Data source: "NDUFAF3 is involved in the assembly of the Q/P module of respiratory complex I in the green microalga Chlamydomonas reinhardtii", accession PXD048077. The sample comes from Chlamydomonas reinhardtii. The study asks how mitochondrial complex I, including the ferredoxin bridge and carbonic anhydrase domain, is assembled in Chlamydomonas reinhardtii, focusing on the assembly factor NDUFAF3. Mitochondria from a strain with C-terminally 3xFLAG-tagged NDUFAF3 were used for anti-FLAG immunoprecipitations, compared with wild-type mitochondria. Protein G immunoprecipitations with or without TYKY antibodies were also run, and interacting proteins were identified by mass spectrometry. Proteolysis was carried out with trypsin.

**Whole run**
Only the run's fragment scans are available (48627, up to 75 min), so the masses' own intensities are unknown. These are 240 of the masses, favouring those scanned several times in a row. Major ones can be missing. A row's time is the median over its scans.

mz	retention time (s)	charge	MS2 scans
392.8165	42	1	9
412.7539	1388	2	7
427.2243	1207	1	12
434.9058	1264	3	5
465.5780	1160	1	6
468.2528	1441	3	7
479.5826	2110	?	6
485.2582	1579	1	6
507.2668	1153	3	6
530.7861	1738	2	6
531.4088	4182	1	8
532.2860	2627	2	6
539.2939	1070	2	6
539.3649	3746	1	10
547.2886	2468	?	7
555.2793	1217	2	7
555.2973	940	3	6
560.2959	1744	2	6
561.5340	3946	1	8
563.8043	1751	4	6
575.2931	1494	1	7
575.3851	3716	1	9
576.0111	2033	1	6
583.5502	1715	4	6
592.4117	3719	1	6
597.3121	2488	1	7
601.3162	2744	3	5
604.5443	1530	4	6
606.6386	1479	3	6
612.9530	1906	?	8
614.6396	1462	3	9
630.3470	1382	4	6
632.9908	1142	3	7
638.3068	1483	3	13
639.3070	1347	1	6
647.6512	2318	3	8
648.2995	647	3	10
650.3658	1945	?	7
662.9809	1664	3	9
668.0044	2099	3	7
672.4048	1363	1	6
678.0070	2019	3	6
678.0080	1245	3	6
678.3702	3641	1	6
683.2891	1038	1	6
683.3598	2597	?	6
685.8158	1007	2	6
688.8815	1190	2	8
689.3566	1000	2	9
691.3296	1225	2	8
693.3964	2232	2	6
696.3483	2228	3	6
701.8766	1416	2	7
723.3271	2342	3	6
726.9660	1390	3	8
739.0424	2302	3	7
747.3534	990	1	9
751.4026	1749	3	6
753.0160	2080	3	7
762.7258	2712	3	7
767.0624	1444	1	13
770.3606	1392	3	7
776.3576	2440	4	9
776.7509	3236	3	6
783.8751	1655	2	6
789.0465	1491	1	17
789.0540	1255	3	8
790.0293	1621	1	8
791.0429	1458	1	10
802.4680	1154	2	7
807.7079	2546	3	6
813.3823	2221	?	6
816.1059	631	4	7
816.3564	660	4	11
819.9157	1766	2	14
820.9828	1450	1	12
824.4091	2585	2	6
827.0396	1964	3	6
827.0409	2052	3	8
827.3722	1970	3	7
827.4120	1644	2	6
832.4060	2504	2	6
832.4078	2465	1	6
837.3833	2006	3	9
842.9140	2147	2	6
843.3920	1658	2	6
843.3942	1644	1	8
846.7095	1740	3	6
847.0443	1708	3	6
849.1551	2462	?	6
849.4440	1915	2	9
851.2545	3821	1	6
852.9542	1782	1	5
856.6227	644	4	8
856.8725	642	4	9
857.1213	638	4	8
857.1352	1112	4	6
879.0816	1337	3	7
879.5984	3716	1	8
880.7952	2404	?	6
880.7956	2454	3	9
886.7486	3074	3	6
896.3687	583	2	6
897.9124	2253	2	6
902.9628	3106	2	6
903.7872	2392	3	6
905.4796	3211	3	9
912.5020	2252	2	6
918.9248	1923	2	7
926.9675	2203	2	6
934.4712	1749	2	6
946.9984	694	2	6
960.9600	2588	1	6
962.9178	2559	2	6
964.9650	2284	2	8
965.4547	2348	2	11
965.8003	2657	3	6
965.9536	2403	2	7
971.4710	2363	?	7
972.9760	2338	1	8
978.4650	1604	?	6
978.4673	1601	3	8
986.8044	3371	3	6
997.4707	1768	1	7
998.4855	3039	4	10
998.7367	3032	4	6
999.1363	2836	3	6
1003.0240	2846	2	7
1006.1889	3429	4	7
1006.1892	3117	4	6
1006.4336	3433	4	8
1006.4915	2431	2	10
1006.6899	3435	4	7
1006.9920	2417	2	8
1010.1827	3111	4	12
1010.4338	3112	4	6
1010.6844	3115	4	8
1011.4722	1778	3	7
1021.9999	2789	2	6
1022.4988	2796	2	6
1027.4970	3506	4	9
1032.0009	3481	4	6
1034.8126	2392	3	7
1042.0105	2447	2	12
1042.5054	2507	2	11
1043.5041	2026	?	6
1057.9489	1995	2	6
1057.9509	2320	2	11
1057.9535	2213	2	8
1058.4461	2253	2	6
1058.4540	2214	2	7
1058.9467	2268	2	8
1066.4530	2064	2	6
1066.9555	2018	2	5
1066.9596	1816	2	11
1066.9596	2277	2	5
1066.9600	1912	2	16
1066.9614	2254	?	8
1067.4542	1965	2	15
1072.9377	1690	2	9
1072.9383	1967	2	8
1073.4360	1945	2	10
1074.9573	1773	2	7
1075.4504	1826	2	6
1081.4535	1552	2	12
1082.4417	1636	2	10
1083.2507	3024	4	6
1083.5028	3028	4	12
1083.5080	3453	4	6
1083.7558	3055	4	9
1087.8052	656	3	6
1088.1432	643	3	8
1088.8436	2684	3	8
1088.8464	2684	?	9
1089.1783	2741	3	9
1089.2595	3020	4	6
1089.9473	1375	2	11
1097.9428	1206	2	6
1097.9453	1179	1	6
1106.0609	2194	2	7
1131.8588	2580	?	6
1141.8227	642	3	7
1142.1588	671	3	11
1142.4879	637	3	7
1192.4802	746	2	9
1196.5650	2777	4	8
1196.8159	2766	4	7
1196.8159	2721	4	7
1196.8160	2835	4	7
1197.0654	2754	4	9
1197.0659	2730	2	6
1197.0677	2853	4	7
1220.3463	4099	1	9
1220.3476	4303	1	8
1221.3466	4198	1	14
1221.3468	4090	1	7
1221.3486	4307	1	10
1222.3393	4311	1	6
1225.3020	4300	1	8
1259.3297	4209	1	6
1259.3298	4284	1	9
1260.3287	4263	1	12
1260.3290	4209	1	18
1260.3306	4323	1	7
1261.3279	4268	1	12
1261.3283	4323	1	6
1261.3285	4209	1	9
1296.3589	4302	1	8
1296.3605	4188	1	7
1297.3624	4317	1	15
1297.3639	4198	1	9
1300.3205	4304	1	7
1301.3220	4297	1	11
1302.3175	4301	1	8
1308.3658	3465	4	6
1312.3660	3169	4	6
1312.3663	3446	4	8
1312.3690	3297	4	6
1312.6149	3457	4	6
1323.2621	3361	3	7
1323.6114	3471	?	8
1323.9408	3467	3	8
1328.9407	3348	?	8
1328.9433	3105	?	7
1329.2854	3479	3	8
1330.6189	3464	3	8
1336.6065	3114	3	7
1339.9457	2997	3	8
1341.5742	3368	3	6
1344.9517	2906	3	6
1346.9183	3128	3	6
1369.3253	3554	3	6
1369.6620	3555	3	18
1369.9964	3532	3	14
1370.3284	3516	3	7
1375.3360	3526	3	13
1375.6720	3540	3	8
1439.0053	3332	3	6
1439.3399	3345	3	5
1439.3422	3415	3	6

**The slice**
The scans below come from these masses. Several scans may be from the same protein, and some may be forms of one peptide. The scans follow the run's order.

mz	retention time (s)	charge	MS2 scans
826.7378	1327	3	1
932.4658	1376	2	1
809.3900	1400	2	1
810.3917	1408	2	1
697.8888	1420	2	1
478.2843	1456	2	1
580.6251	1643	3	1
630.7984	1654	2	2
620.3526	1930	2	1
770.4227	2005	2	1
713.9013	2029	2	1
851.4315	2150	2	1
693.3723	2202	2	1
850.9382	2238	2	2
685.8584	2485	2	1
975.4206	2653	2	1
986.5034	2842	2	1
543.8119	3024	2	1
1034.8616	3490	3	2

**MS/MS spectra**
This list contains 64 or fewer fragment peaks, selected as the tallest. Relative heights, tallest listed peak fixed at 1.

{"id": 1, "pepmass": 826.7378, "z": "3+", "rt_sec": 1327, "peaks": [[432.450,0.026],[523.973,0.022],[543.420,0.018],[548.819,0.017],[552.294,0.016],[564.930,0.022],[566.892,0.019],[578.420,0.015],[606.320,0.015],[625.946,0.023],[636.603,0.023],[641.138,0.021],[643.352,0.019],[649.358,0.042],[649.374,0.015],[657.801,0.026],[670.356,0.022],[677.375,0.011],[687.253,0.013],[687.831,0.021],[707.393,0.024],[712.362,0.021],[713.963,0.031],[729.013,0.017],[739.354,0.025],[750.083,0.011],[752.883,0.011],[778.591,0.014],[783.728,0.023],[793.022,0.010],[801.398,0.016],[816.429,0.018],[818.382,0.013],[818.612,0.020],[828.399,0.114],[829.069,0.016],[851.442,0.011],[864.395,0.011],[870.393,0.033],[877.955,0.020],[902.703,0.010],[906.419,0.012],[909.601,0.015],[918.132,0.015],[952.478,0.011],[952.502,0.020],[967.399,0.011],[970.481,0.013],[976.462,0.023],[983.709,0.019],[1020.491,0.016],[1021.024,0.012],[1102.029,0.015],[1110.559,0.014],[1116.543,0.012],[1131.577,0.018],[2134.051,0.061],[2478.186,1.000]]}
First choice: [+42.0106]-SSQYSESRPLHGSAAQTPLYEK - 0.90
From: Uncharacterized protein (CHLRE_12g495550v5, A8JDM3)
Ion assignments:
| m/z | ion |
|---|---|
| 552.294 | y4 |
| 649.358 | y5 |
| 877.955 | y16++ |
| 2134.051 | y19 |
| 1131.577 | y20++ |
| 967.399 | b8 |
| 657.801 | b11++ |
| 1020.491 | b19++ |
| 1102.029 | b20++ |
| 906.419 | b17-H2O++ |
| 2478.186 | p |

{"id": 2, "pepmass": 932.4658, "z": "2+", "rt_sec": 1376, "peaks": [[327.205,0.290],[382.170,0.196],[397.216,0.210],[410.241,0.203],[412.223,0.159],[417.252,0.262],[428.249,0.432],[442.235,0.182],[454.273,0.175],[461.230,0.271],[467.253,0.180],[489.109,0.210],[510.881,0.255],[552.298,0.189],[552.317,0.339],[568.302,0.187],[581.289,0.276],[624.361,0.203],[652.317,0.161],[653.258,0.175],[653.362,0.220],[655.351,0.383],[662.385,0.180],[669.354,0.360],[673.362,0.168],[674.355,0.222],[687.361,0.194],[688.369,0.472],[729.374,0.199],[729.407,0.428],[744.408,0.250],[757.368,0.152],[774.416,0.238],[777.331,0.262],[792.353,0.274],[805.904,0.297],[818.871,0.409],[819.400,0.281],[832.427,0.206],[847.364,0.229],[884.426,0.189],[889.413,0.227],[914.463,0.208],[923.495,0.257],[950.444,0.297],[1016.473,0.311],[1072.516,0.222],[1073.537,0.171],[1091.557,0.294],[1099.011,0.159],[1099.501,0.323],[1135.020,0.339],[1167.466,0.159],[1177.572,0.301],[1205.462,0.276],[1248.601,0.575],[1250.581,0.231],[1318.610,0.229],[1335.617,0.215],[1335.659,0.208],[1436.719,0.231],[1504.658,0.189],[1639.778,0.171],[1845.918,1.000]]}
First choice: QVVTTSASQMSAQQLER - 0.99
From: starch synthase (CHLRE_06g282000v5, A0A2K3DPQ2)
Ion assignments:
| m/z | ion |
|---|---|
| 417.252 | y3 |
| 673.362 | y5 |
| 744.408 | y6 |
| 1177.572 | y10 |
| 1248.601 | y11 |
| 1335.617 | y12 |
| 327.205 | b3 |
| 428.249 | b4 |
| 687.361 | b7 |
| 655.351 | y5-H2O |
| 1072.516 | y9-H2O |
| 1318.610 | y12-NH3 |
| 410.241 | b4-H2O |
| 669.354 | b7-H2O |
| 757.368 | b8-NH3 |
| 1016.473 | b10-NH3 |

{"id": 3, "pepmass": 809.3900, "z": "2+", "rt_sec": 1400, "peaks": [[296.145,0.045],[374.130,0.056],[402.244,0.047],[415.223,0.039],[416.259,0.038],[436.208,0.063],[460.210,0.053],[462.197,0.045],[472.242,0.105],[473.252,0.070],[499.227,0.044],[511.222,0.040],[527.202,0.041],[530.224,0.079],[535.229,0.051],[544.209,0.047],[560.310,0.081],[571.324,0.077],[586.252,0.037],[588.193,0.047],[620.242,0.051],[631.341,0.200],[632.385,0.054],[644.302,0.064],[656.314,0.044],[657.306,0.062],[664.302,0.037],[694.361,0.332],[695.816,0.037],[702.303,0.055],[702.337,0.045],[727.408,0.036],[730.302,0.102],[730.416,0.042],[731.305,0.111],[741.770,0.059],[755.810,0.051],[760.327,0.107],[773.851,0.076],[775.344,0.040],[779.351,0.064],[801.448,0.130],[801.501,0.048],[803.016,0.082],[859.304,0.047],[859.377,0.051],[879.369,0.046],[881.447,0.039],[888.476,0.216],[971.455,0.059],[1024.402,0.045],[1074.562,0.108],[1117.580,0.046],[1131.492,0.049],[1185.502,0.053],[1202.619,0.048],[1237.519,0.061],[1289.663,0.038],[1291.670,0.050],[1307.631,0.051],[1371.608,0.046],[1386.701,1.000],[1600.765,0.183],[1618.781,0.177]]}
First choice: AC[+57.0215]PSQWSAVAGSPATK - 0.99
From: PBP domain-containing protein (CHLRE_15g635067v5, A0A2K3CWD5)
Ion assignments:
| m/z | ion |
|---|---|
| 560.310 | y6 |
| 631.341 | y7 |
| 730.416 | y8 |
| 801.448 | y9 |
| 888.476 | y10 |
| 1074.562 | y11 |
| 1202.619 | y12 |
| 1289.663 | y13 |
| 1386.701 | y14 |
| 544.209 | b5 |
| 730.302 | b6 |
| 527.202 | b5-NH3 |
| 1185.502 | b12-NH3 |
| 702.303 | a6 |

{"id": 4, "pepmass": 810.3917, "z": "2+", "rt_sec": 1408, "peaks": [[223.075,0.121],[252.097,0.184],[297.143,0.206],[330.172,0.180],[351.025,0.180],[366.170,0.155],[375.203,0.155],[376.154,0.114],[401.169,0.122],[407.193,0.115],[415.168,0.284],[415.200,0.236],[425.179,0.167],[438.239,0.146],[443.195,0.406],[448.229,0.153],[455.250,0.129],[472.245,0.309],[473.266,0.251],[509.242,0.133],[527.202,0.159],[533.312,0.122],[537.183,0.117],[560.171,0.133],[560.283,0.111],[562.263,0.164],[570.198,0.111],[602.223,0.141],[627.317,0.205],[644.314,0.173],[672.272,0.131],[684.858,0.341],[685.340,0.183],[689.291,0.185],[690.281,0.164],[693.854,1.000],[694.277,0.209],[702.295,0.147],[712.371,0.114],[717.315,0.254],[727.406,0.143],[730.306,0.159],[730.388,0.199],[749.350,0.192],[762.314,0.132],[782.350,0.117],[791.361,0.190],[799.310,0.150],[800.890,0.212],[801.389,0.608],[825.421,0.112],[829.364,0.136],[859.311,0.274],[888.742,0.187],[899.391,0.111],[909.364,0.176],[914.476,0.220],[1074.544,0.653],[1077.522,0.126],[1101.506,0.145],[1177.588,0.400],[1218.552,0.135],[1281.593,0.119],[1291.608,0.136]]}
First choice: AC[+57.0215]PSQWSAVAGSPATK with an M+2 precursor - 0.35
From: PBP domain-containing protein (CHLRE_15g635067v5, A0A2K3CWD5), if the peptide is right
Ion assignments:
| m/z | ion |
|---|---|
| 1074.544 | y11 |
| 693.854 | y14++ |
| 730.306 | b6 |
| 684.858 | y14-H2O++ |
| 685.340 | y14-NH3++ |
| 527.202 | b5-NH3 |
| 799.310 | b7-H2O |
| 1281.593 | b13-H2O |
| 800.890 | p-NH3++ |
| 801.389 | p-NH3++ isotope |

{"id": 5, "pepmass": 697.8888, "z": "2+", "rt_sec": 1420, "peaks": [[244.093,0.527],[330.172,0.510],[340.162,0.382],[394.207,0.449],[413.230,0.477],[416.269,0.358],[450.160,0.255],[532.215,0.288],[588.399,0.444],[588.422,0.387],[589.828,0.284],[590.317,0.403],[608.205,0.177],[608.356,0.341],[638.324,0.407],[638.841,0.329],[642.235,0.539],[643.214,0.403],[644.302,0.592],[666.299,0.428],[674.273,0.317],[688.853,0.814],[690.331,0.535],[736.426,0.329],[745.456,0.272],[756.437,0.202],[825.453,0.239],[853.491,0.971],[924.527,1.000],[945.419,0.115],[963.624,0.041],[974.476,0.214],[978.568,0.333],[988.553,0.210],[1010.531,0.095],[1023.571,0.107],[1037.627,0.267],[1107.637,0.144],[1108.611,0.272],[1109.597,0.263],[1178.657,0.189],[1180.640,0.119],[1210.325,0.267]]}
First choice: GQATIAPSRQPVAV - 0.90
From: Fatty acid photodecarboxylase, chloroplastic (FAP, A8JHB7)
Ion assignments:
| m/z | ion |
|---|---|
| 756.437 | y7 |
| 853.491 | y8 |
| 924.527 | y9 |
| 1010.531 | b10 |
| 340.162 | b4-H2O |

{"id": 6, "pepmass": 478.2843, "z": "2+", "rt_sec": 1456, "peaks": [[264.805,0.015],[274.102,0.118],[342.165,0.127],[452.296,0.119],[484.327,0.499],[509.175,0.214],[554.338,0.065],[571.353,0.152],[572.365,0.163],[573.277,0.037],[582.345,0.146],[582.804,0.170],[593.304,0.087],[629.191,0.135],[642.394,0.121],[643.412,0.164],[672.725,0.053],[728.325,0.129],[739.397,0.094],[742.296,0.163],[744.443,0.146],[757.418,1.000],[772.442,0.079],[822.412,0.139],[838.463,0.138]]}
First choice: VVDASVLPR - 0.99
From: Fatty acid photodecarboxylase, chloroplastic (FAP, A8JHB7)
Ion assignments:
| m/z | ion |
|---|---|
| 484.327 | y4 |
| 571.353 | y5 |
| 642.394 | y6 |
| 757.418 | y7 |
| 554.338 | y5-NH3 |
| 739.397 | y7-H2O |
| 838.463 | y8-H2O |
| 274.102 | internal DAS |

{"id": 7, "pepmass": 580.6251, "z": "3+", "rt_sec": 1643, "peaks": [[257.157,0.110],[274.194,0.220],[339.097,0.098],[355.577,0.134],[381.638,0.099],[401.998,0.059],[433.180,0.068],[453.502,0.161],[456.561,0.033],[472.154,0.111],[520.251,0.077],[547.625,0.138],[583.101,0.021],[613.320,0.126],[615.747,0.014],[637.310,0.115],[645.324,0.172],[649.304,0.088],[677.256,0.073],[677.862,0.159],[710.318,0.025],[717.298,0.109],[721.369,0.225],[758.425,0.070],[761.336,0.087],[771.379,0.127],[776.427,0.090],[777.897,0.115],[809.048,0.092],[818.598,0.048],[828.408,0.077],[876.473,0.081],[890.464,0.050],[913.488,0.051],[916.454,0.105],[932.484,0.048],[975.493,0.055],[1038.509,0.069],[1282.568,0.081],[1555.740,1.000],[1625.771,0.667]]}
First choice: LADSQTYALKEMDVR - 0.90
From: non-specific serine/threonine protein kinase (CHLRE_12g560350v5, A0A2K3D5H6)
Ion assignments:
| m/z | ion |
|---|---|
| 520.251 | y4 |
| 649.304 | y5 |
| 890.464 | y7 |
| 613.320 | y10++ |
| 1555.740 | y13 |
| 257.157 | y2-NH3 |
| 761.336 | b7-H2O |

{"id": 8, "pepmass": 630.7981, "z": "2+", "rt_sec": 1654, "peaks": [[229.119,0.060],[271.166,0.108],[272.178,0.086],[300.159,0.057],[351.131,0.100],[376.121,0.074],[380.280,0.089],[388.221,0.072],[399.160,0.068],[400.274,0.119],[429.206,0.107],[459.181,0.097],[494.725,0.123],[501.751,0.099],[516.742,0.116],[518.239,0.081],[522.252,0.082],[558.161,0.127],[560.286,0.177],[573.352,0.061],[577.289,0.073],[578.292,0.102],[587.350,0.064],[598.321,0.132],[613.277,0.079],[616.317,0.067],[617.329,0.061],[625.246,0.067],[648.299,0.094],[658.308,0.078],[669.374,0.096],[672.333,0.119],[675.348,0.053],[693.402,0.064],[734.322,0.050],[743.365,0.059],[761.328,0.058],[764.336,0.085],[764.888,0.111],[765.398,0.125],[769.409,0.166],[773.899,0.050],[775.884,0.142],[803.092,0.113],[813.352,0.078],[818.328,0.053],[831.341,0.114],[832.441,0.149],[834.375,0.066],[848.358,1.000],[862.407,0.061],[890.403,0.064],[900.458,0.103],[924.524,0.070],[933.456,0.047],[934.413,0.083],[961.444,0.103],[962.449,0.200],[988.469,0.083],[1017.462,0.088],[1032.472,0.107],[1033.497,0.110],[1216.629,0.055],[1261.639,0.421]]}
First choice: DLAISNEMDPR - 0.99
From: monogalactosyldiacylglycerol synthase (MGD, H1AFJ8)
Ion assignments:
| m/z | ion |
|---|---|
| 518.239 | y4 |
| 761.328 | y6 |
| 848.358 | y7 |
| 961.444 | y8 |
| 1032.472 | y9 |
| 516.742 | y9++ |
| 229.119 | b2 |
| 300.159 | b3 |
| 743.365 | b7 |
| 831.341 | y7-NH3 |
| 376.121 | internal EMD |

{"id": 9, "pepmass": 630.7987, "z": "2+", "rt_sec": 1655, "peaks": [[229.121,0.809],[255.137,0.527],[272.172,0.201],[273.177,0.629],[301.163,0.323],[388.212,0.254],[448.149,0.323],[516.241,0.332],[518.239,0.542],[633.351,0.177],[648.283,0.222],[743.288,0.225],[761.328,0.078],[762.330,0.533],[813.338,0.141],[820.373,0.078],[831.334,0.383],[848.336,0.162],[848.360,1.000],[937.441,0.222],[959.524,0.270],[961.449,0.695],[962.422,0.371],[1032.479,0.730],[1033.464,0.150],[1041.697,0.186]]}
The same precursor as scan 8 and at about the same time. Shared peaks include scan 8's b2, y4, y6, y7, y8 and y9.
First choice: DLAISNEMDPR - 0.99
From: monogalactosyldiacylglycerol synthase (MGD, H1AFJ8)
Ion assignments:
| m/z | ion |
|---|---|
| 272.172 | y2 |
| 518.239 | y4 |
| 761.328 | y6 |
| 848.360 | y7 |
| 961.449 | y8 |
| 1032.479 | y9 |
| 229.121 | b2 |
| 831.334 | y7-NH3 |

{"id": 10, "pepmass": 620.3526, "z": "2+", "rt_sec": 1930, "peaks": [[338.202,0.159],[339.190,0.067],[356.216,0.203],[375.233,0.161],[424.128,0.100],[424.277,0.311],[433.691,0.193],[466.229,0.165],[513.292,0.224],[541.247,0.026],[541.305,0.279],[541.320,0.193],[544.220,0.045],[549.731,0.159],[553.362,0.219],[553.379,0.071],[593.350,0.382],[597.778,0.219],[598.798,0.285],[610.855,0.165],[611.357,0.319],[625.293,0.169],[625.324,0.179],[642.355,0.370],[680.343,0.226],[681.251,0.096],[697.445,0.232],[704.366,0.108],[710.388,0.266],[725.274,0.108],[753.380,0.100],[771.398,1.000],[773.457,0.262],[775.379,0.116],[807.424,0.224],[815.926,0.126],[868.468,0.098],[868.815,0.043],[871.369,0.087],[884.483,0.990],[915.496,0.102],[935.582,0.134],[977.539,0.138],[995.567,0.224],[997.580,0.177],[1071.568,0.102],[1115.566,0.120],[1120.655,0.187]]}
First choice: ELLLEGNPVGAK - 0.90
From: ABC1 atypical kinase-like domain-containing protein (CHLRE_13g570350v5, A0A2K3CZQ5)
Ion assignments:
| m/z | ion |
|---|---|
| 642.355 | y7 |
| 771.398 | y8 |
| 884.483 | y9 |
| 356.216 | b3 |
| 625.324 | y7-NH3 |
| 753.380 | y8-H2O |

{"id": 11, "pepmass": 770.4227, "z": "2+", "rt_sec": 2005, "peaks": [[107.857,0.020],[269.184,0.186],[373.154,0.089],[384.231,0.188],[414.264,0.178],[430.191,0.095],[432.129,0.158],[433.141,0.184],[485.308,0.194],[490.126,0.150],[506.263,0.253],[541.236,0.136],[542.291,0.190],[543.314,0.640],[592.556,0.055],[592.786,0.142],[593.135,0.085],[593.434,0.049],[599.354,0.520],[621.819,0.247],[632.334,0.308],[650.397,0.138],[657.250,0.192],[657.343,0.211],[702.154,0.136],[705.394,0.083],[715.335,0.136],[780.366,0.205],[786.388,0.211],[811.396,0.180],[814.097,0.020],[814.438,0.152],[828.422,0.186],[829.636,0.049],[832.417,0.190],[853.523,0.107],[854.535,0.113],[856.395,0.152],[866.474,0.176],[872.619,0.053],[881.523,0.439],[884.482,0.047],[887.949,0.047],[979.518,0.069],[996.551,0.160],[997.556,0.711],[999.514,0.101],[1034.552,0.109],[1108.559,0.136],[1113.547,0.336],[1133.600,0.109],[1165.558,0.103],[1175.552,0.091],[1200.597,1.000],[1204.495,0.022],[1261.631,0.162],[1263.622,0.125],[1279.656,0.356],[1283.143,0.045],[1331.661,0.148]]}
First choice: ILISNDDGINAPGIK - 0.99
From: Survival protein SurE-like phosphatase/nucleotidase domain-containing protein (CHLRE_10g436500v5, A8IGE2)
Ion assignments:
| m/z | ion |
|---|---|
| 414.264 | y4 |
| 485.308 | y5 |
| 599.354 | y6 |
| 884.482 | y9 |
| 999.514 | y10 |
| 1113.547 | y11 |
| 1200.597 | y12 |
| 657.343 | y13++ |
| 828.422 | b8 |
| 866.474 | y9-H2O |
| 811.396 | b8-NH3 |
| 1108.559 | b11-H2O |
| 1263.622 | b13-NH3 |

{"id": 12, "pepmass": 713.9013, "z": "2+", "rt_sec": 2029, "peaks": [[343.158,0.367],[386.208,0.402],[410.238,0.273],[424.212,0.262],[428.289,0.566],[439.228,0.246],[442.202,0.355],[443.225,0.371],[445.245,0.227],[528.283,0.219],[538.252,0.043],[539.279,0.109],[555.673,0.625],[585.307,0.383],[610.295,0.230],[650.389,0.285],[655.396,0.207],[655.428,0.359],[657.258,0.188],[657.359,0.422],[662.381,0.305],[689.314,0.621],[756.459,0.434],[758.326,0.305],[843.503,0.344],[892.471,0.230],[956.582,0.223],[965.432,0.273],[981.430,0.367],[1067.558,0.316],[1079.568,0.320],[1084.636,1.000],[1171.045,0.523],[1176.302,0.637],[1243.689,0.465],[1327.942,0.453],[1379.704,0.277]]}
First choice: AAAEAGLSTGGIPAKL - 0.90
From: Survival protein SurE-like phosphatase/nucleotidase domain-containing protein (CHLRE_10g436500v5, A8IGE2)
Ion assignments:
| m/z | ion |
|---|---|
| 428.289 | y4 |
| 756.459 | y8 |
| 843.503 | y9 |
| 956.582 | y10 |
| 1084.636 | y12 |
| 343.158 | b4 |

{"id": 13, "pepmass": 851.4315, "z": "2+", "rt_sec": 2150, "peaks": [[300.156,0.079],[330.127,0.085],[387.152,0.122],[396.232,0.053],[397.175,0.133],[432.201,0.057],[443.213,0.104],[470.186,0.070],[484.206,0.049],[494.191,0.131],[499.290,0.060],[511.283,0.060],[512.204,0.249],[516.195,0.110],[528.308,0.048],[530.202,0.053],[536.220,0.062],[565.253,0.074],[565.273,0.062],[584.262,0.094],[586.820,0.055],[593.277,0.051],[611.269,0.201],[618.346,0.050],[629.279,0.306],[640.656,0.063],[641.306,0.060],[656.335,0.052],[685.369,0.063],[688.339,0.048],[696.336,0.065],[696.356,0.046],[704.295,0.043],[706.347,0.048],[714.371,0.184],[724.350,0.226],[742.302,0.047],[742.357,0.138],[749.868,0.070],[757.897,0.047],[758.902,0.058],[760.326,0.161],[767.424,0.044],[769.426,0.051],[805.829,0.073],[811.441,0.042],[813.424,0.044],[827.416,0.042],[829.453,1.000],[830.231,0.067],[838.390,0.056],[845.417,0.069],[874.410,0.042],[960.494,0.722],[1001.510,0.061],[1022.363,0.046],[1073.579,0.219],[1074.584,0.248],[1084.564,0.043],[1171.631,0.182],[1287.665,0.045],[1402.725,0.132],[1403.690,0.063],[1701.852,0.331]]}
First choice: EGIN[+0.9840]DVIMPNTTQLR - 0.98
From: Uncharacterized protein (CHLRE_06g278224v5, A0A2K3DP67)
Ion assignments:
| m/z | ion |
|---|---|
| 618.346 | y5 |
| 829.453 | y7 |
| 960.494 | y8 |
| 1073.579 | y9 |
| 586.820 | y10++ |
| 1287.665 | y11 |
| 1402.725 | y12 |
| 300.156 | b3 |
| 530.202 | b5 |
| 629.279 | b6 |
| 742.357 | b7 |
| 499.290 | y4-H2O |
| 811.441 | y7-H2O |
| 749.868 | y13-NH3++ |
| 397.175 | b4-H2O |
| 512.204 | b5-H2O |
| 611.269 | b6-H2O |
| 724.350 | b7-H2O |
| 714.371 | a7 |
| 1701.852 | p |
| 330.127 | internal N[+0.9840]DV |
| 443.213 | internal IN[+0.9840]DV |
| 1074.584 | y9 isotope |

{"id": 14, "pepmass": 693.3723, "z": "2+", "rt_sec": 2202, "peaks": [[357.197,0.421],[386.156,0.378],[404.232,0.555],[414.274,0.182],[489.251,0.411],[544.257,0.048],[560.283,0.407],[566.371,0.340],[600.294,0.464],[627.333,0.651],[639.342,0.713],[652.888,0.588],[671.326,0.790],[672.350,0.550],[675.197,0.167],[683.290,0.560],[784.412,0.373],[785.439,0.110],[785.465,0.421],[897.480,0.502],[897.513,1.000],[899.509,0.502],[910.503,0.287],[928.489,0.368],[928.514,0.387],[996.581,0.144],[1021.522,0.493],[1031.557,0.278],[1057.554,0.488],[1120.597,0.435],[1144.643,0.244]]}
First choice: GGQFVLLGSAPDPK - 0.75
From: starch synthase (CHLRE_06g282000v5, A0A2K3DPQ2), if the peptide is right
Ion assignments:
| m/z | ion |
|---|---|
| 897.513 | y9 |
| 996.581 | y10 |
| 489.251 | b5 |

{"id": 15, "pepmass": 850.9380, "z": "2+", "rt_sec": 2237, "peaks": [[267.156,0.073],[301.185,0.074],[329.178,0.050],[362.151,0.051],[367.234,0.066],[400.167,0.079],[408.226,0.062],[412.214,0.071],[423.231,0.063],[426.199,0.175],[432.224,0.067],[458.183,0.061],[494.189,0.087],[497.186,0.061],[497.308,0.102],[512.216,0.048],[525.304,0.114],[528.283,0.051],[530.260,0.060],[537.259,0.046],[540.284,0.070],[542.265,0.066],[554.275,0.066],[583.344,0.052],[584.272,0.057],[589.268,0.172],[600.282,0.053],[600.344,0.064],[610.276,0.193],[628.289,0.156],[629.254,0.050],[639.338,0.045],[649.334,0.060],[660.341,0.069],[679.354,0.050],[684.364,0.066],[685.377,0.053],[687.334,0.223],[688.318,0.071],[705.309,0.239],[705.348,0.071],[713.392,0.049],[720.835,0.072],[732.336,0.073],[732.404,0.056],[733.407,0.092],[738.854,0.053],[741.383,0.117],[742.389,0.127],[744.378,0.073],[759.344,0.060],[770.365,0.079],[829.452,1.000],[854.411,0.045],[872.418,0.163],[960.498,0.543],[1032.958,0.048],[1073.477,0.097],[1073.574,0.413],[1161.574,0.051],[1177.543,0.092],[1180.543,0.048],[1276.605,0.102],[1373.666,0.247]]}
Against scan 13, this peptide measures about 0.99 Da lighter. Recurring here: scan 13's y7, y8 and y9. Shifted by that mass: scan 13's b6 to 628.289, b7 to 741.383.
First choice: EGINDVIMPNTTQLR - 0.90
From: Uncharacterized protein (CHLRE_06g278224v5, A0A2K3DP67)
Ion assignments:
| m/z | ion |
|---|---|
| 732.404 | y6 |
| 829.452 | y7 |
| 960.498 | y8 |
| 1073.574 | y9 |
| 628.289 | b6 |
| 741.383 | b7 |
| 872.418 | b8 |
| 600.344 | y5-H2O |
| 528.283 | y9-H2O++ |
| 610.276 | b6-H2O |
| 854.411 | b8-H2O |

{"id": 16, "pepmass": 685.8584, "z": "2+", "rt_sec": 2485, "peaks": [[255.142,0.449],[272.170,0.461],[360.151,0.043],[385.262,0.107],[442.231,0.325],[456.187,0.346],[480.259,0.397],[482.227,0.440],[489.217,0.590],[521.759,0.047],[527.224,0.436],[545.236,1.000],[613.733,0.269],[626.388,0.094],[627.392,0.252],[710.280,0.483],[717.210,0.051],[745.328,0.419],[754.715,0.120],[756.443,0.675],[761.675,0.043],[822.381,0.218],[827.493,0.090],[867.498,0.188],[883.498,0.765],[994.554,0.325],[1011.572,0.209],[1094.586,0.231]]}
First choice: [-17.0265]-QFTQGAELQLPR - 0.99
From: DUF202 domain-containing protein (CHLRE_12g510250v5, A8IKM0)
Ion assignments:
| m/z | ion |
|---|---|
| 272.170 | y2 |
| 385.262 | y3 |
| 626.388 | y5 |
| 883.498 | y8 |
| 1011.572 | y9 |
| 360.151 | b3 |
| 545.236 | b5 |
| 745.328 | b7 |
| 255.142 | y2-NH3 |
| 1094.586 | y10-H2O |
| 527.224 | b5-H2O |
| 442.231 | internal AELQ |

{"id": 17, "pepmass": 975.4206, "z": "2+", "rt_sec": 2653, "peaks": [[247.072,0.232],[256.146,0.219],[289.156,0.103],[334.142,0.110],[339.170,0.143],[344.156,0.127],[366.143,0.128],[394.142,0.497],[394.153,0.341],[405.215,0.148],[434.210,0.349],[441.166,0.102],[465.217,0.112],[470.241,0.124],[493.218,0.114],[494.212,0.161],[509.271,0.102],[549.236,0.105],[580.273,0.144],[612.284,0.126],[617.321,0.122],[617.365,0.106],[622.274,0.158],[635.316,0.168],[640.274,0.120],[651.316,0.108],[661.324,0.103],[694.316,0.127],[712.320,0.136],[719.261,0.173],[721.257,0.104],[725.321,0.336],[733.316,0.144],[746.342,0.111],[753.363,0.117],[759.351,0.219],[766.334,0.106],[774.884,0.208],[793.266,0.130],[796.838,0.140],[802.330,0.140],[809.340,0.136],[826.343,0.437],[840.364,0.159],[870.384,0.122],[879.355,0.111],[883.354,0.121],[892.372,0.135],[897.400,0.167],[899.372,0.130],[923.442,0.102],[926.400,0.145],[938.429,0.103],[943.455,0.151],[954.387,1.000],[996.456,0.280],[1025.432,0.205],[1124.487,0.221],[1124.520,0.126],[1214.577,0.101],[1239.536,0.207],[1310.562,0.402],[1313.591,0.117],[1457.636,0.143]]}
First choice: MDFVFADVAGGDGTYDNR - 0.99
From: starch synthase (CHLRE_06g282000v5, A0A2K3DPQ2)
Ion assignments:
| m/z | ion |
|---|---|
| 725.321 | y6 |
| 840.364 | y7 |
| 954.387 | y9 |
| 1025.432 | y10 |
| 1124.487 | y11 |
| 1239.536 | y12 |
| 1310.562 | y13 |
| 1457.636 | y14 |
| 247.072 | b2 |
| 394.142 | b3 |
| 493.218 | b4 |
| 640.274 | b5 |
| 826.343 | b7 |
| 996.456 | b9 |
| 549.236 | y4-H2O |
| 879.355 | y8-H2O |
| 622.274 | b5-H2O |
| 366.143 | a3 |
| 465.217 | a4 |
| 612.284 | a5 |
| 334.142 | internal FAD |

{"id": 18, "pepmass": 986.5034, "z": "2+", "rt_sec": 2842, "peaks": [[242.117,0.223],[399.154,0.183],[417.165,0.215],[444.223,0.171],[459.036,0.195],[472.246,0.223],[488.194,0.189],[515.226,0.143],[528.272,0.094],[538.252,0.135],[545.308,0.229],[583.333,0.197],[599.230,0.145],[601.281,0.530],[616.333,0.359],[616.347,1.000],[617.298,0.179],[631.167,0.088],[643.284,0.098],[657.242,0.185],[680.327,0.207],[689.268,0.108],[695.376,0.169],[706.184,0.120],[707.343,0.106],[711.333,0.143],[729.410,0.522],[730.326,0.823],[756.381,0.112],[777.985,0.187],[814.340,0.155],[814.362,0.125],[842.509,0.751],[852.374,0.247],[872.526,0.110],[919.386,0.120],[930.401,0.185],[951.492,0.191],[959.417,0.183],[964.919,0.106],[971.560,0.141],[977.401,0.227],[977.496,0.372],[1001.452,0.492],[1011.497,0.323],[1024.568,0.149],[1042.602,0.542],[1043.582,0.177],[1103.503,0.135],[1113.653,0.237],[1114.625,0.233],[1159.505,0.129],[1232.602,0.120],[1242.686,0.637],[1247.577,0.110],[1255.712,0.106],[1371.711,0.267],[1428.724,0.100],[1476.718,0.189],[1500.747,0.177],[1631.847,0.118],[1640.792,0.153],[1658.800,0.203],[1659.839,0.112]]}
First choice: ALESAEEEAAELLALQER - 0.99
From: Protein SDA1 (CHLRE_06g277050v5, A0A2K3DNR0)
Ion assignments:
| m/z | ion |
|---|---|
| 545.308 | y4 |
| 616.347 | y5 |
| 842.509 | y7 |
| 971.560 | y8 |
| 1042.602 | y9 |
| 1242.686 | y11 |
| 1371.711 | y12 |
| 1500.747 | y13 |
| 1658.800 | y15 |
| 472.246 | b5 |
| 601.281 | b6 |
| 730.326 | b7 |
| 930.401 | b9 |
| 1001.452 | b10 |
| 528.272 | y4-NH3 |
| 1024.568 | y9-H2O |
| 1640.792 | y15-H2O |
| 977.496 | p-H2O++ |
| 417.165 | internal ESAE |

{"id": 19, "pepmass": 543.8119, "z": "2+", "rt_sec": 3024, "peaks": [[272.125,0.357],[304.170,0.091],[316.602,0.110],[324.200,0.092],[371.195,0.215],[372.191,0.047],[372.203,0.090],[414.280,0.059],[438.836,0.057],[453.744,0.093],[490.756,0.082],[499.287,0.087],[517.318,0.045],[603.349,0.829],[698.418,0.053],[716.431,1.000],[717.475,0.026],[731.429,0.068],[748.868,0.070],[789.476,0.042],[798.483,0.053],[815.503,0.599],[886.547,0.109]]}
First choice: [+42.0106]-SAAVLSLVER - 0.90
From: MMS19 nucleotide excision repair protein (CHLRE_13g605050v5, A0A2K3D1E4)
Ion assignments:
| m/z | ion |
|---|---|
| 603.349 | y5 |
| 716.431 | y6 |
| 815.503 | y7 |
| 886.547 | y8 |
| 272.125 | b3 |
| 371.195 | b4 |
| 499.287 | y4-NH3 |
| 698.418 | y6-H2O |
| 798.483 | y7-NH3 |

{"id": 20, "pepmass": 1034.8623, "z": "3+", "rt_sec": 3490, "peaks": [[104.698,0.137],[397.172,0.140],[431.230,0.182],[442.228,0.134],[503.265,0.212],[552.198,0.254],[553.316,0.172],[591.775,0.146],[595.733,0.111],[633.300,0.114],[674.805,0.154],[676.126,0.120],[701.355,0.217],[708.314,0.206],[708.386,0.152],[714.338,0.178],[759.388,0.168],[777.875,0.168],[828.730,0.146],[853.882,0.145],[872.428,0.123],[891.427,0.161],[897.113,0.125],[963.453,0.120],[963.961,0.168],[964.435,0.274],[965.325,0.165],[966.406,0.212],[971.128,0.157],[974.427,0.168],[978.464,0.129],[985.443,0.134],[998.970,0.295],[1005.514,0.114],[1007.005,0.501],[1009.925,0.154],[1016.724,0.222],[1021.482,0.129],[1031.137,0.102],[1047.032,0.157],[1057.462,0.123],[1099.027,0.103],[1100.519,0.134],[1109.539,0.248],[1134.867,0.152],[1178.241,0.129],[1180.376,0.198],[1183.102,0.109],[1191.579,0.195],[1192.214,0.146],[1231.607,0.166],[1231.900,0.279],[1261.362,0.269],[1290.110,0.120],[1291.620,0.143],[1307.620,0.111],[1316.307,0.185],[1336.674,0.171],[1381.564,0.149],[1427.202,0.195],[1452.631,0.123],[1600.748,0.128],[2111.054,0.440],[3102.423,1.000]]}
First choice: unassigned

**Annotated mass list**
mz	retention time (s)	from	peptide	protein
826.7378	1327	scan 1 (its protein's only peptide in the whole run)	[+42.0106]-SSQYSESRPLHGSAAQTPLYEK	Uncharacterized protein (A8JDM3) (rests on one peptide)
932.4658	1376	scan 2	QVVTTSASQMSAQQLER	starch synthase (A0A2K3DPQ2)
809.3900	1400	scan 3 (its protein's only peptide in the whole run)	AC[+57.0215]PSQWSAVAGSPATK	PBP domain-containing protein (A0A2K3CWD5) (rests on one peptide)
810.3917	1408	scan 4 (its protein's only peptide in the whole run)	AC[+57.0215]PSQWSAVAGSPATK with an M+2 precursor (only a guess)	PBP domain-containing protein (A0A2K3CWD5), if the peptide is right (rests on one peptide)
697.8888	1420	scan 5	GQATIAPSRQPVAV	FAP
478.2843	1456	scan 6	VVDASVLPR	FAP
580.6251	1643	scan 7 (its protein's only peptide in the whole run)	LADSQTYALKEMDVR	non-specific serine/threonine protein kinase (A0A2K3D5H6) (rests on one peptide)
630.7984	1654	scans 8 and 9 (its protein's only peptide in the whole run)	DLAISNEMDPR	MGD (rests on one peptide)
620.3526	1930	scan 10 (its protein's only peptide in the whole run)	ELLLEGNPVGAK	ABC1 atypical kinase-like domain-containing protein (A0A2K3CZQ5) (rests on one peptide)
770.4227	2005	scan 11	ILISNDDGINAPGIK	Survival protein SurE-like phosphatase/nucleotidase domain-containing protein (A8IGE2)
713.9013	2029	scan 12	AAAEAGLSTGGIPAKL	Survival protein SurE-like phosphatase/nucleotidase domain-containing protein (A8IGE2)
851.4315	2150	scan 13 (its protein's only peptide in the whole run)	EGIN[+0.9840]DVIMPNTTQLR	Uncharacterized protein (A0A2K3DP67) (rests on one peptide)
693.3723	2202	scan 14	GGQFVLLGSAPDPK (uncertain)	starch synthase (A0A2K3DPQ2), if the peptide is right
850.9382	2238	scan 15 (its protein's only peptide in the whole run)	EGINDVIMPNTTQLR	Uncharacterized protein (A0A2K3DP67) (rests on one peptide)
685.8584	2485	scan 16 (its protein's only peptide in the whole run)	[-17.0265]-QFTQGAELQLPR	DUF202 domain-containing protein (A8IKM0) (rests on one peptide)
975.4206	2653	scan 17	MDFVFADVAGGDGTYDNR	starch synthase (A0A2K3DPQ2)
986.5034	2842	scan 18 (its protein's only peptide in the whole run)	ALESAEEEAAELLALQER	Protein SDA1 (A0A2K3DNR0) (rests on one peptide)
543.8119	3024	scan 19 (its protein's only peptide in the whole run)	[+42.0106]-SAAVLSLVER	MMS19 nucleotide excision repair protein (A0A2K3D1E4) (rests on one peptide)
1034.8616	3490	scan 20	unassigned	-

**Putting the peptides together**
- Scans 2 and 17: 2 peptides of starch synthase (CHLRE_06g282000v5, A0A2K3DPQ2). These scans cover residues 79-95 and 759-776 of its 1255 residues. Scan 14 may belong here too.
- Scans 5 and 6: 2 peptides of Fatty acid photodecarboxylase, chloroplastic (FAP, A8JHB7). These scans cover residues 567-575 and 598-611 of its 611 residues.
- Scans 11 and 12: 2 peptides of Survival protein SurE-like phosphatase/nucleotidase domain-containing protein (CHLRE_10g436500v5, A8IGE2). These scans cover residues 6-20 and 296-311 of its 311 residues.